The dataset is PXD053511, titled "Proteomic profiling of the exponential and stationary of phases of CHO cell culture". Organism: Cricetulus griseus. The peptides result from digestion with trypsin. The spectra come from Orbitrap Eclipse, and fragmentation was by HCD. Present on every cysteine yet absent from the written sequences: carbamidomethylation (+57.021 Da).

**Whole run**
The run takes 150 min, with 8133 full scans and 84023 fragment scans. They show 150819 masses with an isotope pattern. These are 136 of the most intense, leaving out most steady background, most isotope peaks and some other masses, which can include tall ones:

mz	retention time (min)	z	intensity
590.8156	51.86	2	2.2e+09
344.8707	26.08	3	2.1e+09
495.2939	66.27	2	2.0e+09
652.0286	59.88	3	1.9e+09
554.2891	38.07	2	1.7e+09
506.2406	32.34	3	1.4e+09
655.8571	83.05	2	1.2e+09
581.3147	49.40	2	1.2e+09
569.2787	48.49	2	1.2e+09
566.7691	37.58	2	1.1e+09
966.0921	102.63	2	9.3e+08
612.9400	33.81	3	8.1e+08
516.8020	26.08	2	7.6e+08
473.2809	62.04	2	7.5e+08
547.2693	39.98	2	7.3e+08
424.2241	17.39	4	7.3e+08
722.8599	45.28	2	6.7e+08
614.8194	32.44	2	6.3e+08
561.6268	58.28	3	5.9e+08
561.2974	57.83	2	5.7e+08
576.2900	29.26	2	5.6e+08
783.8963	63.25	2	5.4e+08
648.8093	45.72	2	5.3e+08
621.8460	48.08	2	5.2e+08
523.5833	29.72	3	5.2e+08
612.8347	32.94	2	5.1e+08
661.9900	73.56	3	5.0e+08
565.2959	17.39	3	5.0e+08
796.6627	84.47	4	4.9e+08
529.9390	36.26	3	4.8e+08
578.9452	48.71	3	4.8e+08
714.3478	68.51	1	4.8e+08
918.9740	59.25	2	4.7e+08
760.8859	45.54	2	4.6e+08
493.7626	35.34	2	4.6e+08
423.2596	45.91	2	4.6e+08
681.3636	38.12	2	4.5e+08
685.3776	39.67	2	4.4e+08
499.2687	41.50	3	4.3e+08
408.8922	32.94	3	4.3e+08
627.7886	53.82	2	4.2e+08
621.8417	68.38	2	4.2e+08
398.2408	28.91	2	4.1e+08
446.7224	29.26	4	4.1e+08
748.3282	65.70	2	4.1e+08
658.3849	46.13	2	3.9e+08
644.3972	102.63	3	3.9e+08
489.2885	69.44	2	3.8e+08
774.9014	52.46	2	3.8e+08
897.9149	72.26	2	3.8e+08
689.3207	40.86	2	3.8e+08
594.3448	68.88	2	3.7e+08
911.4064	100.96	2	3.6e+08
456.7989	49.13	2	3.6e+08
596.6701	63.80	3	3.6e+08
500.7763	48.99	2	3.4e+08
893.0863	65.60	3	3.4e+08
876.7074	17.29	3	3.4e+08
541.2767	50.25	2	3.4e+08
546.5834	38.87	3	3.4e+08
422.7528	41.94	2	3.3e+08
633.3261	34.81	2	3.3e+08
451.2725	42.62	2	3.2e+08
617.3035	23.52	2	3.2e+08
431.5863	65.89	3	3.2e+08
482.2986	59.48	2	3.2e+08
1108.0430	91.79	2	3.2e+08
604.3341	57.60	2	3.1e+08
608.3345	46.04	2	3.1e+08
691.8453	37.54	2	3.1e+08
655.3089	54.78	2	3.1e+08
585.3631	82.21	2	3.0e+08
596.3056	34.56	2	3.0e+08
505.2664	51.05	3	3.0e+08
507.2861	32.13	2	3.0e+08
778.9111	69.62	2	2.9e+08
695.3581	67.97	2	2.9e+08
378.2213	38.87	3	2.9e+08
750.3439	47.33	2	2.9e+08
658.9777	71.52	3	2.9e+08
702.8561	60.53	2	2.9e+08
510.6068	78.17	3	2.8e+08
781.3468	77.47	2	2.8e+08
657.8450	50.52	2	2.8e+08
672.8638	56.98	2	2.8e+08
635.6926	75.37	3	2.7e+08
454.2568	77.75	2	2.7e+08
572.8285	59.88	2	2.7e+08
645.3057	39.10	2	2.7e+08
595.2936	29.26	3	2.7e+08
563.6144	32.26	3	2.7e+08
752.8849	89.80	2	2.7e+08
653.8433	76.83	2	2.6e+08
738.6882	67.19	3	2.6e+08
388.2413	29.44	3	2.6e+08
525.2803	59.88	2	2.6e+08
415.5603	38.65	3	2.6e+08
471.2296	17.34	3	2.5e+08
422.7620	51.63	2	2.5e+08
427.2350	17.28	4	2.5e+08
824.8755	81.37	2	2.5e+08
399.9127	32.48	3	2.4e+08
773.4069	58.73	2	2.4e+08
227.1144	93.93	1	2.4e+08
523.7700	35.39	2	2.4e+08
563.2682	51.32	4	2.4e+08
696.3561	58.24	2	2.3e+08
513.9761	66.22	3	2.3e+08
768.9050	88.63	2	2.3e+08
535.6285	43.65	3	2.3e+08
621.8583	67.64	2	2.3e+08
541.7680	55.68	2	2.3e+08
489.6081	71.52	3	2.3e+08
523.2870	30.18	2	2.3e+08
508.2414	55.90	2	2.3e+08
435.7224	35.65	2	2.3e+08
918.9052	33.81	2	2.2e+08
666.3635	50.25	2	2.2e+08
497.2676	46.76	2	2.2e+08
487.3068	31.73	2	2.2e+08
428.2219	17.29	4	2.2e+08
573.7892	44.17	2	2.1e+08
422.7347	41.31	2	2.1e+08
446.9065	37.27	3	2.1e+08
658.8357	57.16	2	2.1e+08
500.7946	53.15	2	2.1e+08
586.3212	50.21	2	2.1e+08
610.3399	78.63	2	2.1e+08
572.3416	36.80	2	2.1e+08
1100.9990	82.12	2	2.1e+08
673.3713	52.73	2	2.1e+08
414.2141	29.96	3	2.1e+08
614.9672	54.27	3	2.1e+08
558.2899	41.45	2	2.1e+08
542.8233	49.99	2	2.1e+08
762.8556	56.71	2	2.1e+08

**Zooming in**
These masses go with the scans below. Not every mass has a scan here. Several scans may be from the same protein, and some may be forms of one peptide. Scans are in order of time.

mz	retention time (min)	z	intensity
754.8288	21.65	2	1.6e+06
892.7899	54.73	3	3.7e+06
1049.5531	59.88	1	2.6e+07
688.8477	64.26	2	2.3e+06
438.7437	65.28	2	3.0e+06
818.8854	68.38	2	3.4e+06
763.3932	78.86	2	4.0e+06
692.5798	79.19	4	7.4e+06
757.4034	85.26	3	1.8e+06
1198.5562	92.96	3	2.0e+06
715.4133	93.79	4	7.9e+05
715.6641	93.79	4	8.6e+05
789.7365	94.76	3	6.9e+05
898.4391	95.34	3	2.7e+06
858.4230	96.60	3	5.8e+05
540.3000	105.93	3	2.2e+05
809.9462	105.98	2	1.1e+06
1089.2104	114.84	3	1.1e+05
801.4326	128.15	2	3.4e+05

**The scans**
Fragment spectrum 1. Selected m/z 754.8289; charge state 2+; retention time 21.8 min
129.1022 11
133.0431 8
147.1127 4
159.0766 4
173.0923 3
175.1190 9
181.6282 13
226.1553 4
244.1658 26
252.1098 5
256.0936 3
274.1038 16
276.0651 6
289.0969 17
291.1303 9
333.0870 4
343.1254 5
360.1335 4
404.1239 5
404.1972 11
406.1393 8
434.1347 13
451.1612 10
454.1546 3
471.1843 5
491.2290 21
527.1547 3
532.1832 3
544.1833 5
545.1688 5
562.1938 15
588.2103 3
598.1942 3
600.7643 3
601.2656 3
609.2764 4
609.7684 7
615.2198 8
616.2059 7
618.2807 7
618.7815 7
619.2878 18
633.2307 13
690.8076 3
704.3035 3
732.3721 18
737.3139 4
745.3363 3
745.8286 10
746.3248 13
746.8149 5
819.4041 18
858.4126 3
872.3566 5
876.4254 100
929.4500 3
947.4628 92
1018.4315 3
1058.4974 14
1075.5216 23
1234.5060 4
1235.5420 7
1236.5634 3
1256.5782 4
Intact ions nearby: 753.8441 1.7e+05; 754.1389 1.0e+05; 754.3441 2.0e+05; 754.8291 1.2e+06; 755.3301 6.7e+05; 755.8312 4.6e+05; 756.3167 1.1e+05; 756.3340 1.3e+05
Fragment assignments: 147.1127 = y1 +K; 244.1658 = y2 +P; 404.1972 = y3 +C; 491.2290 = y4 +S; 619.2878 = y5 +Q; 732.3721 = y6 +L; 819.4041 = y7 +S; 876.4254 = y8 +G; 947.4628 = y9 +A; 1075.5216 = y10 +Q; 1235.5420 = y11 +C; 618.2807 = y11^2+; 704.3035 = y13^2+ +GD; 159.0766 = b2 +TG; 274.1038 = b3 +D; 434.1347 = b4 +C; 562.1938 = b5 +Q; 633.2307 = b6 +A; 1018.4315 = b10; 129.1022 = y1-H2O; 226.1553 = y2-H2O; 858.4126 = y8-H2O; 929.4500 = y9-H2O; 1058.4974 = y10-NH3; 609.2764 = y11-H2O^2+; 609.7684 = y11-NH3^2+; 256.0936 = b3-H2O; 544.1833 = b5-H2O; 545.1688 = b5-NH3; 615.2198 = b6-H2O; 616.2059 = b6-NH3; 872.3566 = b9-H2O; 406.1393 = a4; 745.8286 = prec-H2O^2+; 276.0651 = internal-DC; 289.0969 = internal-CQ; 333.0870 = internal-GDC; 360.1335 = internal-CQA; 404.1239 = internal-DCQ; 133.0431 = imm C(cam); 618.7815 = y11^2+ iso1; 746.3248 = prec-H2O^2+ iso1
Shortlist:
* TGDCQAGSLQSCPK [confident]
Source protein: Chromatin assembly factor 1 subunit A (Chaf1a, G3HCF9)

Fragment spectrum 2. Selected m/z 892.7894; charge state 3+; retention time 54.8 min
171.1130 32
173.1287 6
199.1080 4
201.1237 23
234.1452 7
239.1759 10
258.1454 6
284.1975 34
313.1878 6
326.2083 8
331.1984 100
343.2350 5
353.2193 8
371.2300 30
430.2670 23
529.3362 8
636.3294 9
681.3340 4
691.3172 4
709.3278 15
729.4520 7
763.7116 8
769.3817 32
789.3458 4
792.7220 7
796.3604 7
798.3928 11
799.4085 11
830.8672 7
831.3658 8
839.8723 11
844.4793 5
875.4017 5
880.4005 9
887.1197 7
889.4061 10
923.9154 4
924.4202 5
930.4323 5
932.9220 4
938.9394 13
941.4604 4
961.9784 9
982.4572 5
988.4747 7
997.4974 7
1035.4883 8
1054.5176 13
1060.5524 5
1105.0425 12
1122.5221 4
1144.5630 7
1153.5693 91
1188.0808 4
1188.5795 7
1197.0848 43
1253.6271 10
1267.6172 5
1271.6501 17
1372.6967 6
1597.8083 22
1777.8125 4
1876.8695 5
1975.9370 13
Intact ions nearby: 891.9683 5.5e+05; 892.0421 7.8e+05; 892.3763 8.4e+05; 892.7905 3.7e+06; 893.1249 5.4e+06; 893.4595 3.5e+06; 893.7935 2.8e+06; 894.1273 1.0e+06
Fragment assignments: 234.1452 = y2 +SK; 331.1984 = y3 +P; 430.2670 = y4 +V; 529.3362 = y5 +V; 729.4520 = y7 +TV; 844.4793 = y8 +D; 1060.5524 = y10 +SE; 1271.6501 = y12 +PN; 636.3294 = y12^2+; 1372.6967 = y13 +T; 1597.8083 = y15 +PQ; 799.4085 = y15^2+; 961.9784 = y18^2+ +TSH; 997.4974 = y19^2+ +A; 1054.5176 = y20^2+ +N; 1105.0425 = y21^2+ +T; 1153.5693 = y22^2+ +P; 1197.0848 = y23^2+ +S; 798.3928 = y23^3+; 1253.6271 = y24^2+ +L; 171.1130 = b2 +GL; 284.1975 = b3 +L; 371.2300 = b4 +S; 313.1878 = y3-H2O; 1144.5630 = y22-H2O^2+; 1188.0808 = y23-H2O^2+; 1188.5795 = y23-NH3^2+; 353.2193 = b4-H2O; 343.2350 = a4; 887.1197 = prec-NH3^3+; 173.1287 = internal-LS-CO; 199.1080 = internal-PT; 201.1237 = internal-LS
Shortlist:
* GLLSPTNATSHPQTPNSEDTVVVPSK [confident]
Source protein: Chromatin assembly factor 1 subunit A (Chaf1a, G3HCF9)

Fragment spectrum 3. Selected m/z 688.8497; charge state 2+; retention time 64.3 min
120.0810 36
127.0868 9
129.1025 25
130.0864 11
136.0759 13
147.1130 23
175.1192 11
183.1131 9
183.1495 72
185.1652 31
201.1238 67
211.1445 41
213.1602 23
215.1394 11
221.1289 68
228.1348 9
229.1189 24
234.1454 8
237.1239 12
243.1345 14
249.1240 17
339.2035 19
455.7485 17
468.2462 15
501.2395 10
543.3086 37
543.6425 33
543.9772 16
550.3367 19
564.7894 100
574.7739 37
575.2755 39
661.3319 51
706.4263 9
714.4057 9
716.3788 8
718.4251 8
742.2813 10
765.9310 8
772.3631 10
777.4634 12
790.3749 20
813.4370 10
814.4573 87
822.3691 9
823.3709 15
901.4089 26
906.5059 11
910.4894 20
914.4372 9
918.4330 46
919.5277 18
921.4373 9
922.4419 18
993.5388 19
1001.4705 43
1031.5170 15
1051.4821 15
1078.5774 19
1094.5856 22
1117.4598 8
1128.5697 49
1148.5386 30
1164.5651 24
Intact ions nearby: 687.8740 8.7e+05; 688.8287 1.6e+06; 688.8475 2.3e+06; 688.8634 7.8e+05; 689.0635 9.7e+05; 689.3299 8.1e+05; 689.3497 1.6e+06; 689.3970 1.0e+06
Fragment assignments: 147.1130 = y1 +K; 234.1454 = y2 +S; 661.3319 = y6; 790.3749 = y7 +E; 918.4330 = y8 +Q; 1031.5170 = y9 +I; 1128.5697 = y10 +P; 564.7894 = y10^2+; 249.1240 = b2 +TF; 129.1025 = y1-H2O; 130.0864 = y1-NH3; 772.3631 = y7-H2O; 901.4089 = y8-NH3; 221.1289 = a2; 339.2035 = internal-PIQ; 468.2462 = internal-PIQE; 120.0810 = imm F
Shortlist:
* TFPIQEPSGWSK [confident]
Source protein: Chromatin assembly factor 1 subunit A (Chaf1a, G3HCF9)
Looks chimeric with: AGVPLPPNLKPAPPPTIEEK, 3+, precursor 689.06. Ions: 228.1348 = b3; 813.4370 = y7; 910.4894 = y8; 1078.5774 = y10

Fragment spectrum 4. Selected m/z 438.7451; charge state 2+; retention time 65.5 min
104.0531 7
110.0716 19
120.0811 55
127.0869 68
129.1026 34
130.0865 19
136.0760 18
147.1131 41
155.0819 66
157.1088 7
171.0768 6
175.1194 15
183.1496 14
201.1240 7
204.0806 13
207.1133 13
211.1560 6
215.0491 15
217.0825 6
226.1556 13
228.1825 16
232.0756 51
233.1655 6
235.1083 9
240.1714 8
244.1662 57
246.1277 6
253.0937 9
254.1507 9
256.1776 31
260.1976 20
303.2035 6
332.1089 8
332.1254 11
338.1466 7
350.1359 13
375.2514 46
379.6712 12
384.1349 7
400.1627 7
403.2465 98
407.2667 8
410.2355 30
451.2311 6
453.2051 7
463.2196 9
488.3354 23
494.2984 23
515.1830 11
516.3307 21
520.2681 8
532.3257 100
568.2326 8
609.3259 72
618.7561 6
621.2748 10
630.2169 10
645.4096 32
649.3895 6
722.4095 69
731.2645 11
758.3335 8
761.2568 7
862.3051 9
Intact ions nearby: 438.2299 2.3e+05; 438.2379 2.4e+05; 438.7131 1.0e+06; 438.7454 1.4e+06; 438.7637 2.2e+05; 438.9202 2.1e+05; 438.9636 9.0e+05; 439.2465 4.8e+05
Fragment assignments: 147.1131 = y1 +K; 260.1976 = y2 +L; 407.2667 = y3 +F; 494.2984 = y4 +S; 609.3259 = y5 +D; 722.4095 = y6 +I; 410.2355 = y7^2+ +P; 155.0819 = b2 +GP; 129.1026 = y1-H2O; 130.0865 = y1-NH3; 127.0869 = a2; 240.1714 = a3; 332.1254 = internal-DSF-H2O; 350.1359 = internal-DSF; 463.2196 = internal-IDSF; 120.0811 = imm F
Shortlist:
* GPIDSFLK [confident]
Source protein: Chromatin assembly factor 1 subunit A (Chaf1a, G3HCF9)
Looks chimeric with: RVFITDDFHDMMPK, 4+, precursor 438.71. Ions: 244.1662 = y2; 256.1776 = b2; 403.2465 = b3; 516.3307 = b4; 621.2748 = y5; 758.3335 = y6

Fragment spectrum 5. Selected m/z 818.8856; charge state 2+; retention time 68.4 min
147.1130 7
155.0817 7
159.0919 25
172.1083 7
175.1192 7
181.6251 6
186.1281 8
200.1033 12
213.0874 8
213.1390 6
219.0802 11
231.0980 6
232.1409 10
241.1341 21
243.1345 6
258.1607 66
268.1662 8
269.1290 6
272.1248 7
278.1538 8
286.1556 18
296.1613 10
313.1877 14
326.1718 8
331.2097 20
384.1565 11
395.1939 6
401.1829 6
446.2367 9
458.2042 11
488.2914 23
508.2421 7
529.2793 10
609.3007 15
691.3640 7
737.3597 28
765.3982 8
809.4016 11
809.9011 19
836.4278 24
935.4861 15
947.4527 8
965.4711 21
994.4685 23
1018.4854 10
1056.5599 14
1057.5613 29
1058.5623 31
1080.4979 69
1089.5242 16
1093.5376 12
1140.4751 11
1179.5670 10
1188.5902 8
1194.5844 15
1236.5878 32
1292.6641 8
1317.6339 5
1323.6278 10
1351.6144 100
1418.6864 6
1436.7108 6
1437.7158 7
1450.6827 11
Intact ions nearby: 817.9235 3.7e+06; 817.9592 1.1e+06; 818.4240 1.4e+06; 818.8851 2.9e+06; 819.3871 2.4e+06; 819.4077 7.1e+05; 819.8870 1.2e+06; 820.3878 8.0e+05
Fragment assignments: 175.1192 = y1 +R; 232.1409 = y2 +G; 331.2097 = y3 +V; 446.2367 = y4 +D; 609.3007 = y5 +Y; 737.3597 = y6 +Q; 836.4278 = y7 +V; 965.4711 = y8 +E; 1080.4979 = y9 +D; 1179.5670 = y10 +V; 1236.5878 = y11 +G; 1351.6144 = y12 +D; 1450.6827 = y13 +V; 286.1556 = b2 +WV; 401.1829 = b3 +D; 458.2042 = b4 +G; 947.4527 = y8-H2O; 258.1607 = a2; 272.1248 = internal-VDG; 159.0919 = imm W
Shortlist:
* WVDGVDEVQYDVGR [confident]
Source protein: Syntaxin-16 (Stx16, G3GWU0)

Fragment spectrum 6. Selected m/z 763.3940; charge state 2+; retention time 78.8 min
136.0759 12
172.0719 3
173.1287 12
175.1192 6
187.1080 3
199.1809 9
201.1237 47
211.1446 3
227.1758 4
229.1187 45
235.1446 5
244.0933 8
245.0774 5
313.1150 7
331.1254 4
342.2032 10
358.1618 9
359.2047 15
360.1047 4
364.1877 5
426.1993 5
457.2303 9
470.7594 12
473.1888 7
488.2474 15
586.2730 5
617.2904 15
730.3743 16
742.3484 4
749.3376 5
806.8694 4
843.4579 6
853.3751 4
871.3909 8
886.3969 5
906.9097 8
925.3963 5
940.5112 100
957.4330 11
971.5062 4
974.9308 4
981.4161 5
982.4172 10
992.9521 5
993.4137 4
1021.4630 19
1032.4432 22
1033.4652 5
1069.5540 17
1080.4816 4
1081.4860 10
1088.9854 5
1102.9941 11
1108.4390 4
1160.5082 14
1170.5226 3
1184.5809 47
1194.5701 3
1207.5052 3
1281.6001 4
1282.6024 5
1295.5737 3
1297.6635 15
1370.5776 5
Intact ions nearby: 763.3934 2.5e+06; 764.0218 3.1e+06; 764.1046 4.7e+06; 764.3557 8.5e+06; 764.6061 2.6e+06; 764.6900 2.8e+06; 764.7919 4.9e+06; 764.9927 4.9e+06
Fragment assignments: 175.1192 = y1 +R; 359.2047 = y3 +PS; 488.2474 = y4 +E; 617.2904 = y5 +E; 730.3743 = y6 +L; 843.4579 = y7 +I; 940.5112 = y8 +P; 470.7594 = y8^2+; 1069.5540 = y9 +E; 1184.5809 = y10 +D; 1297.6635 = y11 +I; 229.1187 = b2 +DI; 342.2032 = b3 +I; 457.2303 = b4 +D; 586.2730 = b5 +E; 201.1237 = a2; 199.1809 = internal-II-CO; 211.1446 = internal-PI; 227.1758 = internal-II; 245.0774 = internal-DE; 358.1618 = internal-IDE
Shortlist:
* DIIDEPILEEPSR [confident]
Source protein: Double-strand-break repair protein rad21 homolog isoform X2 (Rad21, A0A9J7K1S2)
Looks chimeric with: SIYVGNVDYGATAEELEAHFHGCGSVNR, 4+, precursor 763.85. Ions: 364.1877 = b3; 749.3376 = y7; 886.3969 = y8; 1033.4652 = y9; 1170.5226 = y10

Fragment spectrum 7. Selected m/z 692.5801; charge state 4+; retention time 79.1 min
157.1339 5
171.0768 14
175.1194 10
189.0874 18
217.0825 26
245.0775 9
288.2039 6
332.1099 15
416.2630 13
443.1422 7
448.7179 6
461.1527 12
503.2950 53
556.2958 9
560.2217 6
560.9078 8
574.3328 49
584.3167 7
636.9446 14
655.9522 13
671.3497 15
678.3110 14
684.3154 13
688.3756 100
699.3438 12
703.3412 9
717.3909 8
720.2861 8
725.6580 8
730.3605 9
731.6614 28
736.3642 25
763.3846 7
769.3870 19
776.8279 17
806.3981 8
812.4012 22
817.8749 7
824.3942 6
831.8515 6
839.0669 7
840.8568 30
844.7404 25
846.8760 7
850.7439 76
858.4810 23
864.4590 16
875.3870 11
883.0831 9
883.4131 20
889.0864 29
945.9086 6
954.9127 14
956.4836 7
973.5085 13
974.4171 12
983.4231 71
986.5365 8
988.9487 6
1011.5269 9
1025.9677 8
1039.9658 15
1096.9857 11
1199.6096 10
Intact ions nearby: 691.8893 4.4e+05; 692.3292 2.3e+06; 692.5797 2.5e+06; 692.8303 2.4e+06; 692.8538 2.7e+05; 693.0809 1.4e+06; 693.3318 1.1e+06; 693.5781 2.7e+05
Fragment assignments: no ion series assigned
Shortlist: unknown

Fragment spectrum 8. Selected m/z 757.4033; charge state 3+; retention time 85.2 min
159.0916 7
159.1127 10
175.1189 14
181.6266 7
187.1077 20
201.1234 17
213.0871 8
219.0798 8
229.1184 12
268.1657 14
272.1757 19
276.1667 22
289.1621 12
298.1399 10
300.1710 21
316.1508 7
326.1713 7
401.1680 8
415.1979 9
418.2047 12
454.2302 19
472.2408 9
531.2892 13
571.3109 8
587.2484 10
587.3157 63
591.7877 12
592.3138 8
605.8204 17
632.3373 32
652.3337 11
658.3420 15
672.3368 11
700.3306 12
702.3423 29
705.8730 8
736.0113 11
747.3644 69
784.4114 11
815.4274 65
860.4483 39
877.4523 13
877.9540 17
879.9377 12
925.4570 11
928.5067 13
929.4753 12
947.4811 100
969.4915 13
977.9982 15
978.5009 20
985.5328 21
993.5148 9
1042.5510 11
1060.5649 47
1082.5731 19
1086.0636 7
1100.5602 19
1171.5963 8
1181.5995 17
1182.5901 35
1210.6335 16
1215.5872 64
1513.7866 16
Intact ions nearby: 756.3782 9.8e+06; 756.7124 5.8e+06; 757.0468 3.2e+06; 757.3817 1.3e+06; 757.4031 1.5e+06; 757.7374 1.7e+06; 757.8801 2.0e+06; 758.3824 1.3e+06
Fragment assignments: 175.1189 = y1 +R; 289.1621 = y2 +N; 418.2047 = y3 +E; 531.2892 = y4 +L; 632.3373 = y5 +T; 747.3644 = y6 +D; 860.4483 = y7 +L; 947.4811 = y8 +S; 1060.5649 = y9 +L; 1513.7866 = y13; 1042.5510 = y18^2+; 1086.0636 = y19^2+ +S; 187.1077 = b2 +VS; 658.3420 = b6; 969.4915 = b9 +VPD; 1082.5731 = b10 +L; 1210.6335 = b11 +Q; 605.8204 = b11^2+; 705.8730 = b13^2+ +LS; 929.4753 = y8-H2O; 1171.5963 = y10-NH3; 268.1657 = b3-H2O; 159.1127 = a2; 201.1234 = internal-LS; 213.0871 = internal-PD; 229.1184 = internal-VE; 298.1399 = internal-SVE-H2O; 316.1508 = internal-SVE; 326.1713 = internal-PDL; 454.2302 = internal-PDLQ; 472.2408 = internal-VEDK
Shortlist:
* VSVEDKVPDLQLSLDTLENR [confident]
Source protein: Chromatin assembly factor 1 subunit A (Chaf1a, G3HCF9)

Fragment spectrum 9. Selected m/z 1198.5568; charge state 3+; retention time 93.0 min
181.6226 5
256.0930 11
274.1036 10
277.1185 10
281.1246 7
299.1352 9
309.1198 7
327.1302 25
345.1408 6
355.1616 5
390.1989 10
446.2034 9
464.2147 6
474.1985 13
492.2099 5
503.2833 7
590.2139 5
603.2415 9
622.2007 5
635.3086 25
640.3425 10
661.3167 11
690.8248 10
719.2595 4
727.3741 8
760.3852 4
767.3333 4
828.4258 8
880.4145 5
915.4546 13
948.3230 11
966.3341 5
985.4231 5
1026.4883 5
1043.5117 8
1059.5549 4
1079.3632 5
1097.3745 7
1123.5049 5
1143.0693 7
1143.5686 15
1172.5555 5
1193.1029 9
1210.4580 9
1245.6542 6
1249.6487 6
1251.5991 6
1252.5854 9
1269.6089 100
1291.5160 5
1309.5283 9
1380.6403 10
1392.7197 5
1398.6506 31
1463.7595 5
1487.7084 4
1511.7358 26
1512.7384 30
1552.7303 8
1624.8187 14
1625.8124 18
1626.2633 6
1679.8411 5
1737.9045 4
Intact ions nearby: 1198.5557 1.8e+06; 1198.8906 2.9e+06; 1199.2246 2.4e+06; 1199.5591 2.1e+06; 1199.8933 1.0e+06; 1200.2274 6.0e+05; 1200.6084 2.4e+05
Fragment assignments: 390.1989 = y3 +NEK; 503.2833 = y4 +L; 640.3425 = y5 +H; 727.3741 = y6 +S; 828.4258 = y7 +T; 915.4546 = y8 +S; 1043.5117 = y9 +Q; 1172.5555 = y10 +E; 1269.6089 = y11 +P; 635.3086 = y11^2+; 1398.6506 = y12 +E; 1511.7358 = y13 +L; 1624.8187 = y14 +L; 1737.9045 = y15 +L; 1143.0693 = y21^2+; 274.1036 = b3 +EGS; 345.1408 = b4 +A; 492.2099 = b5 +F; 966.3341 = b9; 1097.3745 = b10 +M; 1210.4580 = b11 +L; 1309.5283 = b12 +V; 1026.4883 = y9-NH3; 1251.5991 = y11-H2O; 1252.5854 = y11-NH3; 1380.6403 = y12-H2O; 690.8248 = y12-H2O^2+; 256.0930 = b3-H2O; 327.1302 = b4-H2O; 474.1985 = b5-H2O; 603.2415 = b6-H2O; 948.3230 = b9-H2O; 1079.3632 = b10-H2O; 1291.5160 = b12-H2O; 464.2147 = a5; 277.1185 = internal-FE; 355.1616 = internal-PEQ; 1143.5686 = y21^2+ iso1; 1512.7384 = y13 iso1; 1625.8124 = y14 iso1
Shortlist:
* EGSAFEDDDMLVSTSASNLLLEPEQSTSHLNEK [confident]
Source protein: Double-strand-break repair protein rad21 homolog isoform X2 (Rad21, A0A9J7K1S2)

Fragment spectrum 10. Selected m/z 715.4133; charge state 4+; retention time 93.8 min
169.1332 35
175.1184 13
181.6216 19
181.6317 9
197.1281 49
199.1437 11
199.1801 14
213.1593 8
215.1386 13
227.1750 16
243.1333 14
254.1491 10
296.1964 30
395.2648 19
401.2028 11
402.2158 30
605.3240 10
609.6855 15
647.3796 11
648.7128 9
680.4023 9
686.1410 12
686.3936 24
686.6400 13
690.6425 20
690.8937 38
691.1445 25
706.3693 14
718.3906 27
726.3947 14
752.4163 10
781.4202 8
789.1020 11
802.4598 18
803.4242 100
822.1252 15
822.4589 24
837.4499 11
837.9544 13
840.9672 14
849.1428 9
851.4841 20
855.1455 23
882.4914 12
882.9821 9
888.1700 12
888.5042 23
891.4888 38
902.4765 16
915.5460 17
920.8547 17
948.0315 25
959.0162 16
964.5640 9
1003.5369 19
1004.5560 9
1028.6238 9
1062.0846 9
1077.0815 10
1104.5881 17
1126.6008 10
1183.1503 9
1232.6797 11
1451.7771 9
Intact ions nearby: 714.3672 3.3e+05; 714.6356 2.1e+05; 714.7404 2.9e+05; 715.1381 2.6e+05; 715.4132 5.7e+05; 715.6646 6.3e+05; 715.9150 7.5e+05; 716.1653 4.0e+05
Fragment assignments: 175.1184 = y1 +R; 605.3240 = y5; 706.3693 = y6 +T; 803.4242 = y7 +P; 402.2158 = y7^2+; 1003.5369 = y9 +SL; 1104.5881 = y10 +T; 1451.7771 = y13 +PLH; 726.3947 = y13^2+; 840.9672 = y15^2+ +TK; 891.4888 = y16^2+ +T; 948.0315 = y17^2+ +L; 1062.0846 = y19^2+ +DI; 1126.6008 = y20^2+ +E; 1183.1503 = y21^2+ +L; 789.1020 = y21^3+; 1232.6797 = y22^2+ +V; 822.1252 = y22^3+; 855.1455 = y23^3+ +V; 888.1700 = y24^3+ +V; 690.6425 = y25^4+ +P; 197.1281 = b2 +VP; 296.1964 = b3 +V; 395.2648 = b4 +V; 851.4841 = b8; 964.5640 = b9 +I; 882.4914 = y16-H2O^2+; 882.9821 = y16-NH3^2+; 169.1332 = a2; 199.1437 = internal-VV; 199.1801 = internal-IL-CO; 213.1593 = internal-VL; 215.1386 = internal-LT; 227.1750 = internal-IL; 243.1333 = internal-LE; 690.8937 = y25^4+ iso1; 691.1445 = y25^4+ iso2; 822.4589 = y22^3+ iso1; 888.5042 = y24^3+ iso1
Shortlist:
* VPVVVLEDILTTKPLHTSLPTTSLER [confident]
Source protein: Chromatin assembly factor 1 subunit A (Chaf1a, G3HCF9)

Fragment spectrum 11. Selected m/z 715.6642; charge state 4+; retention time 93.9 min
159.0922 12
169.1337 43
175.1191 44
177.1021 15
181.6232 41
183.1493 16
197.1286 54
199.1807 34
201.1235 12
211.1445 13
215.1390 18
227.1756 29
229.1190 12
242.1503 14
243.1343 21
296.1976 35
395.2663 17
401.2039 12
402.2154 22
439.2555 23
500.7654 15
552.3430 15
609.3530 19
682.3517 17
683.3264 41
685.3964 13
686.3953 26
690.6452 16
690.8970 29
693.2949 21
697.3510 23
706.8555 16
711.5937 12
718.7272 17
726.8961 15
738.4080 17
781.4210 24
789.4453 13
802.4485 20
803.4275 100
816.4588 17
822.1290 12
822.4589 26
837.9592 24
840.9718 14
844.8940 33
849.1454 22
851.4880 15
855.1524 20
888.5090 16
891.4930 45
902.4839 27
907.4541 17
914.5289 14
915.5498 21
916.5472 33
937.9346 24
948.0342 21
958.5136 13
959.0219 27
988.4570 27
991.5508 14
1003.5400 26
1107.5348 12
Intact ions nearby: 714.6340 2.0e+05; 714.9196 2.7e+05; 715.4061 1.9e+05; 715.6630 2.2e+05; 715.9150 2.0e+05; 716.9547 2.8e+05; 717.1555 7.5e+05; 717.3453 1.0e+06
Fragment assignments: 175.1191 = y1 +R; 803.4275 = y7; 402.2154 = y7^2+; 1003.5400 = y9 +SL; 840.9718 = y15^2+; 891.4930 = y16^2+ +T; 948.0342 = y17^2+ +L; 822.1290 = y22^3+; 855.1524 = y23^3+ +V; 690.6452 = y25^4+ +PV; 197.1286 = b2 +VP; 296.1976 = b3 +V; 395.2663 = b4 +V; 851.4880 = b8; 169.1337 = a2; 690.8970 = y25^4+ iso1; 822.4589 = y22^3+ iso1
Shortlist:
* VPVVVLEDILTTKPLHTSLPTTSLER picked at isotope +1 [probable]
Source protein: Chromatin assembly factor 1 subunit A (Chaf1a, G3HCF9)

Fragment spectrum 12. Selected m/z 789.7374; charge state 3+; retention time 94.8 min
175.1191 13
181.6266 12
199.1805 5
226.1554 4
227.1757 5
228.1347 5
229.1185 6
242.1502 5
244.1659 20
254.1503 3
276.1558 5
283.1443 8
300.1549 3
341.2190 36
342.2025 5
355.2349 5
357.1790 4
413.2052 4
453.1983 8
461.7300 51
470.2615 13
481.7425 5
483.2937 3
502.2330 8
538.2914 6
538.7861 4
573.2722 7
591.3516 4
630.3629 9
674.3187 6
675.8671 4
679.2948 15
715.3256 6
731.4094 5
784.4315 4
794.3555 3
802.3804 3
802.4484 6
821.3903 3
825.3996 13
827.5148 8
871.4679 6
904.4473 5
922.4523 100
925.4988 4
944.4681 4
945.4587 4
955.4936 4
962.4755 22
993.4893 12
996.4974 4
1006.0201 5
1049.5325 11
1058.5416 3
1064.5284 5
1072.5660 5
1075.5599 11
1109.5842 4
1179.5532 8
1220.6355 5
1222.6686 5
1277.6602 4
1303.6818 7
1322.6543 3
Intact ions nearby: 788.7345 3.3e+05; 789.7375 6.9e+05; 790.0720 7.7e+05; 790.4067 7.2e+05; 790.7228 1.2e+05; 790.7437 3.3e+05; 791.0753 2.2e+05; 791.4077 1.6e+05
Fragment assignments: 244.1659 = y2 +PK; 470.2615 = y4 +PE; 300.1549 = y5^2+ +E; 825.3996 = y7 +PE; 413.2052 = y7^2+; 922.4523 = y8 +P; 461.7300 = y8^2+; 993.4893 = y9 +A; 1064.5284 = y10 +A; 1179.5532 = y11 +D; 227.1757 = b2 +LL; 355.2349 = b3 +Q; 483.2937 = b4 +Q; 630.3629 = b5 +F; 731.4094 = b6 +T; 802.4484 = b7 +A; 962.4755 = b8 +C; 1075.5599 = b9 +L; 1303.6818 = b11 +LD; 226.1554 = y2-H2O; 904.4473 = y8-H2O; 784.4315 = b7-H2O; 944.4681 = b8-H2O; 945.4587 = b8-NH3; 1058.5416 = b9-NH3; 199.1805 = a2; 229.1185 = internal-LD; 242.1502 = internal-LQ; 342.2025 = internal-LLD; 453.1983 = internal-PPEE; 502.2330 = internal-CLLD; 679.2948 = internal-PPEEPE
Shortlist:
* LLQQFTACLLDAAPPEEPEPK [probable]
Source protein: Chromatin assembly factor 1 subunit A (Chaf1a, G3HCF9)

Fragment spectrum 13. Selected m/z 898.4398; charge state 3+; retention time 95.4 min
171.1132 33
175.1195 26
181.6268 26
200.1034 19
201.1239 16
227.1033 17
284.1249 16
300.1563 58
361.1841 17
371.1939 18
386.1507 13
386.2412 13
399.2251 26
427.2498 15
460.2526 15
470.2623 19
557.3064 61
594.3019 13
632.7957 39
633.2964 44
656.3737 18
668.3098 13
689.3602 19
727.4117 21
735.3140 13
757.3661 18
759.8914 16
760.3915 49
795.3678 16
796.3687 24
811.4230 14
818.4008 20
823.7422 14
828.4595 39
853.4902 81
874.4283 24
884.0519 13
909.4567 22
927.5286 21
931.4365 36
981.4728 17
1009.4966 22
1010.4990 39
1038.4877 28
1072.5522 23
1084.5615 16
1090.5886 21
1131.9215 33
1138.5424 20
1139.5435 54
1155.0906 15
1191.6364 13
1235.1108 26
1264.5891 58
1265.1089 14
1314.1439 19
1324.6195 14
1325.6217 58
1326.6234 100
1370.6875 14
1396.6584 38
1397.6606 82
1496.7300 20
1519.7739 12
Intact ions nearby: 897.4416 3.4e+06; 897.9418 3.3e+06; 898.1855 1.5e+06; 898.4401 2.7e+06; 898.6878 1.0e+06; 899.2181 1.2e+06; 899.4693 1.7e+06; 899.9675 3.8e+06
Fragment assignments: 175.1195 = y1 +R; 460.2526 = y4 +STP; 557.3064 = y5 +P; 656.3737 = y6 +V; 727.4117 = y7 +A; 828.4595 = y8 +T; 927.5286 = y9 +V; 1090.5886 = y10 +Y; 1191.6364 = y11 +T; 689.3602 = y12^2+ +W; 735.3140 = b6; 931.4365 = b8 +PV; 1265.1089 = y22-NH3^2+; 386.1507 = internal-PCQ
Shortlist:
* FGQECLPVPCQWTYVTAVPSTPR [confident]
Source protein: Chromatin assembly factor 1 subunit A (Chaf1a, G3HCF9)
Looks chimeric with: AVEVAWETLQEEFSR, 2+, precursor 897.44. Ions: 171.1132 = b2; 300.1563 = b3; 399.2251 = b4; 470.2623 = b5; 795.3678 = y6; 1009.4966 = y8; 1138.5424 = y9; 1324.6195 = y10

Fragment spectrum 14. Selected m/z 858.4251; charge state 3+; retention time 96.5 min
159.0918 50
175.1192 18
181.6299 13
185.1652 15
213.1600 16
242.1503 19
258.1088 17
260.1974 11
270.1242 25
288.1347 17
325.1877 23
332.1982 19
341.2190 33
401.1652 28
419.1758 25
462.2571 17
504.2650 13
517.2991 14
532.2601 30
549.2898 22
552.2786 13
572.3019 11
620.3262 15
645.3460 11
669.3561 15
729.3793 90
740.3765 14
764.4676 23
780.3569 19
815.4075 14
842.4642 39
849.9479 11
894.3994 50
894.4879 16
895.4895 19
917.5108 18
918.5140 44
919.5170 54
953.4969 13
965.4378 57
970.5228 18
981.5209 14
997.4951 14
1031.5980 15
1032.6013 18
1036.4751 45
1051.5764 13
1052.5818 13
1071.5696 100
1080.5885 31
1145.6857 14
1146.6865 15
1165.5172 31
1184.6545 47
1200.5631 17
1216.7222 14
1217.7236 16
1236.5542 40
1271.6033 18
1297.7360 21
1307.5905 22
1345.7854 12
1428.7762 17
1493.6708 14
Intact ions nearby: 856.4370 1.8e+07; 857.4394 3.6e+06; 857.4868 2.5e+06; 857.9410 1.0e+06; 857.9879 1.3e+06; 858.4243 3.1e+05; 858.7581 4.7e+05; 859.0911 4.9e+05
Fragment assignments: 260.1974 = y2 +LK; 462.2571 = y4 +SD; 549.2898 = y5 +S; 620.3262 = y6 +A; 780.3569 = y7 +C; 894.3994 = y8 +N; 965.4378 = y9 +A; 1036.4751 = y10 +A; 1165.5172 = y11 +E; 1236.5542 = y12 +A; 1307.5905 = y13 +A; 1493.6708 = y14 +W; 213.1600 = b2 +VL; 341.2190 = b3 +Q; 764.4676 = b7; 981.5209 = b9 +GC; 1080.5885 = b10 +V; 532.2601 = y5-NH3; 185.1652 = a2; 325.1877 = internal-QPV; 159.0918 = imm W
Shortlist:
* VLQPVQVGCVWAAEAANCASSDLK [confident]
Source protein: Chromatin assembly factor 1 subunit A (Chaf1a, G3HCF9)

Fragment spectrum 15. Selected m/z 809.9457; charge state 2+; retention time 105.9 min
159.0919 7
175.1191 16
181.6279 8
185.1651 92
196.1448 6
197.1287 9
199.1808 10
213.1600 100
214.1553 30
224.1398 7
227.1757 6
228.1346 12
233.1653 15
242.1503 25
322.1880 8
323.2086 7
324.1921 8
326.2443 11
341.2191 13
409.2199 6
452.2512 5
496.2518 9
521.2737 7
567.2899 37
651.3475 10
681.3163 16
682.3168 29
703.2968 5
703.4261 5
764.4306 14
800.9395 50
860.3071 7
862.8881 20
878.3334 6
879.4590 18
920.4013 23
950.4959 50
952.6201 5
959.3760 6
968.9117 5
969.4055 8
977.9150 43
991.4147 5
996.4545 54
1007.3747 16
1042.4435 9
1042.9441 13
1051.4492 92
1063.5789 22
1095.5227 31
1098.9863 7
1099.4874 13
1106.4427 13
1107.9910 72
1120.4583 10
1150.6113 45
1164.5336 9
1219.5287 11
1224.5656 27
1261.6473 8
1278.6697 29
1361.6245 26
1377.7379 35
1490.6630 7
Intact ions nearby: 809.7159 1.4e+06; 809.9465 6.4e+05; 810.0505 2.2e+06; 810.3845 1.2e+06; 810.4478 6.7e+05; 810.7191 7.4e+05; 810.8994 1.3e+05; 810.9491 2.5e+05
Fragment assignments: 175.1191 = y1 +R; 322.1880 = y2 +F; 651.3475 = y5 +SEI; 764.4306 = y6 +L; 879.4590 = y7 +D; 950.4959 = y8 +A; 1063.5789 = y9 +I; 1150.6113 = y10 +S; 1278.6697 = y11 +Q; 1377.7379 = y12 +V; 242.1503 = b2 +QI; 341.2191 = b3 +V; 1261.6473 = y11-NH3; 224.1398 = b2-H2O; 323.2086 = b3-H2O; 324.1921 = b3-NH3; 452.2512 = b4-NH3; 214.1553 = a2; 800.9395 = prec-H2O^2+
Shortlist:
* QIVQSIADLSEIFR [confident]
Source protein: Syntaxin-16 (Stx16, G3GWU0)
Looks chimeric with: VLIFDDSFEHEVWQDASSFR, 3+, precursor 809.72. Ions: 213.1600 = b2; 326.2443 = b3; 409.2199 = y3; 496.2518 = y4; 567.2899 = y5; 682.3168 = y6; 996.4545 = y8; 1095.5227 = y9; 1224.5656 = y10; 1361.6245 = y11; 1490.6630 = y12

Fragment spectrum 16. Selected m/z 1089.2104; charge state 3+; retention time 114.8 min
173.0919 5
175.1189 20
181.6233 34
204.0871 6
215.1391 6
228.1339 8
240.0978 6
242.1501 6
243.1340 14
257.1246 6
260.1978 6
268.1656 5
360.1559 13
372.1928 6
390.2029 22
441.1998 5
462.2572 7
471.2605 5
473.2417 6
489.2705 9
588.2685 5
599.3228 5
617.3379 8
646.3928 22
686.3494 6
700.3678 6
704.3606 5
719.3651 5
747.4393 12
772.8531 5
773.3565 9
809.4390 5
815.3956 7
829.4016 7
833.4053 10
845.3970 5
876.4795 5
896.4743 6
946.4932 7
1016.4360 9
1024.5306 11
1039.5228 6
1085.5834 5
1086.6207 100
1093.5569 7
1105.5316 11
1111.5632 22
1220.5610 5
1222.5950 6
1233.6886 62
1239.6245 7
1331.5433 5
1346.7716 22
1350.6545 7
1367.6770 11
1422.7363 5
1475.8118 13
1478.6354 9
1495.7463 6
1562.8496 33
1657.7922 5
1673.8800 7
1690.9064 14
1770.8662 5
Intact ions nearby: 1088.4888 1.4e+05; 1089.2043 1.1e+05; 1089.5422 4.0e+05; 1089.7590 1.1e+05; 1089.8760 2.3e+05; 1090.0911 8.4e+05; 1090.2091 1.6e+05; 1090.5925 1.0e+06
Fragment assignments: 260.1978 = y2 +LK; 462.2572 = y4 +SD; 809.4390 = y7 +SFL; 896.4743 = y8 +S; 1024.5306 = y10 +GA; 1111.5632 = y11 +S; 1239.6245 = y12 +Q; 1367.6770 = y13 +Q; 1495.7463 = y14 +Q; 173.0919 = b2 +AT; 772.8531 = b13^2+; 1657.7922 = b14 +L; 829.4016 = b14^2+; 1770.8662 = b15 +L; 1093.5569 = y11-H2O; 1222.5950 = y12-NH3; 1350.6545 = y13-NH3; 268.1656 = b3-H2O; 1220.5610 = b22-NH3^2+
Shortlist:
* ATLDQDLCDRLDQLLQQQSGASSFLSDLK [probable]
Source protein: Chromatin assembly factor 1 subunit A (Chaf1a, G3HCF9)
Looks chimeric with: ELFVQSEIFPLETPAFAIK, 2+, precursor 1090.09. Ions: 243.1340 = b2; 390.2029 = b3; 489.2705 = b4; 646.3928 = y6; 704.3606 = b6; 747.4393 = y7; 833.4053 = b7; 876.4795 = y8; 946.4932 = b8; 1086.6207 = y10; 1233.6886 = y11; 1346.7716 = y12; 1475.8118 = y13; 1562.8496 = y14; 1690.9064 = y15

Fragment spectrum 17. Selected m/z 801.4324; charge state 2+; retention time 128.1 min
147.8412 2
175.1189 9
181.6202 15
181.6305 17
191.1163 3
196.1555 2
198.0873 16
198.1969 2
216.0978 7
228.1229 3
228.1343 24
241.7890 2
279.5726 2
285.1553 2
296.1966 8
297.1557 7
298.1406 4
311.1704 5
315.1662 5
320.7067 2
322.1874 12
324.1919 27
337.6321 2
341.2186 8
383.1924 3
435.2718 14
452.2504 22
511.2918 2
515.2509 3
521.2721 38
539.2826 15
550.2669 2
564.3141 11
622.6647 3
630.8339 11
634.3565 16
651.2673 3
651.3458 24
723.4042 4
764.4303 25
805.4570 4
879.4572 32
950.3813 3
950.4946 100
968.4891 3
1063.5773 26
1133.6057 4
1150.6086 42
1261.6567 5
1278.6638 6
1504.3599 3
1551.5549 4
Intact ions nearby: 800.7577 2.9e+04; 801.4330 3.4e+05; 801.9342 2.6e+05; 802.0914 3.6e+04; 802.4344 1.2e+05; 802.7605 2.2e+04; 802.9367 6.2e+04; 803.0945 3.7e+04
Against scan 15, the neutral mass is about 17.03 Da lighter. Shared peaks include that scan's y2, y5, y6, y7, y8, y9, y10 and y11. Shifted by that mass: that scan's b3 to 324.1919.
Fragment assignments: 175.1189 = y1 +R; 322.1874 = y2 +F; 435.2718 = y3 +I; 564.3141 = y4 +E; 651.3458 = y5 +S; 764.4303 = y6 +L; 879.4572 = y7 +D; 950.4946 = y8 +A; 1063.5773 = y9 +I; 1150.6086 = y10 +S; 1278.6638 = y11 +Q; 324.1919 = b3 +[-17.0265]-QIV; 452.2504 = b4 +Q; 539.2826 = b5 +S; 723.4042 = b7 +IA; 630.8339 = y11-H2O^2+; 521.2721 = b5-H2O; 634.3565 = b6-H2O; 296.1966 = a3; 198.0873 = internal-QS-H2O; 216.0978 = internal-QS; 228.1343 = internal-VQ; 297.1557 = internal-VQS-H2O; 315.1662 = internal-VQS; 341.2186 = internal-IVQ
Shortlist:
* [-17.0265]-QIVQSIADLSEIFR [confident]
Source protein: Syntaxin-16 (Stx16, G3GWU0)

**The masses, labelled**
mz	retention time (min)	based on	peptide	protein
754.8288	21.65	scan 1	TGDCQAGSLQSCPK	Chaf1a
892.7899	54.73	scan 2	GLLSPTNATSHPQTPNSEDTVVVPSK	Chaf1a
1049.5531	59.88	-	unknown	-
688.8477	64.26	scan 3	TFPIQEPSGWSK	Chaf1a
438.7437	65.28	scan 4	GPIDSFLK	Chaf1a
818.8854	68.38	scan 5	WVDGVDEVQYDVGR	Stx16
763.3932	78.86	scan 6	DIIDEPILEEPSR	Rad21
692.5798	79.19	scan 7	unknown	-
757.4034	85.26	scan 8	VSVEDKVPDLQLSLDTLENR	Chaf1a
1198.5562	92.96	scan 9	EGSAFEDDDMLVSTSASNLLLEPEQSTSHLNEK	Rad21
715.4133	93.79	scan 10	VPVVVLEDILTTKPLHTSLPTTSLER	Chaf1a
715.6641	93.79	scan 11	VPVVVLEDILTTKPLHTSLPTTSLER picked at isotope +1	Chaf1a
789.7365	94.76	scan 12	LLQQFTACLLDAAPPEEPEPK	Chaf1a
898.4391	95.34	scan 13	FGQECLPVPCQWTYVTAVPSTPR	Chaf1a
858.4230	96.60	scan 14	VLQPVQVGCVWAAEAANCASSDLK	Chaf1a
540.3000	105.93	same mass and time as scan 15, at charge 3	QIVQSIADLSEIFR	Stx16
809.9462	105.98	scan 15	QIVQSIADLSEIFR	Stx16
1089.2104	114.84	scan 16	ATLDQDLCDRLDQLLQQQSGASSFLSDLK	Chaf1a
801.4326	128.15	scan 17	[-17.0265]-QIVQSIADLSEIFR	Stx16

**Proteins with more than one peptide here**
- Scans 1, 2, 3, 4, 8, 10, 11, 12, 13, 14 and 16: 10 peptides of Chromatin assembly factor 1 subunit A (Chaf1a, G3HCF9). These scans cover residues 53-72, 90-97, 173-186, 193-204, 214-239, 450-478, 642-686, 726-751 and 784-806 of its 887 residues.
- Scans 5, 15 and 17: 2 peptides of Syntaxin-16 (Stx16, G3GWU0). These scans cover residues 78-91 and 243-256 of its 326 residues.
- Scans 6 and 9: 2 peptides of Double-strand-break repair protein rad21 homolog isoform X2 (Rad21, A0A9J7K1S2). These scans cover residues 173-205 and 442-454 of its 636 residues.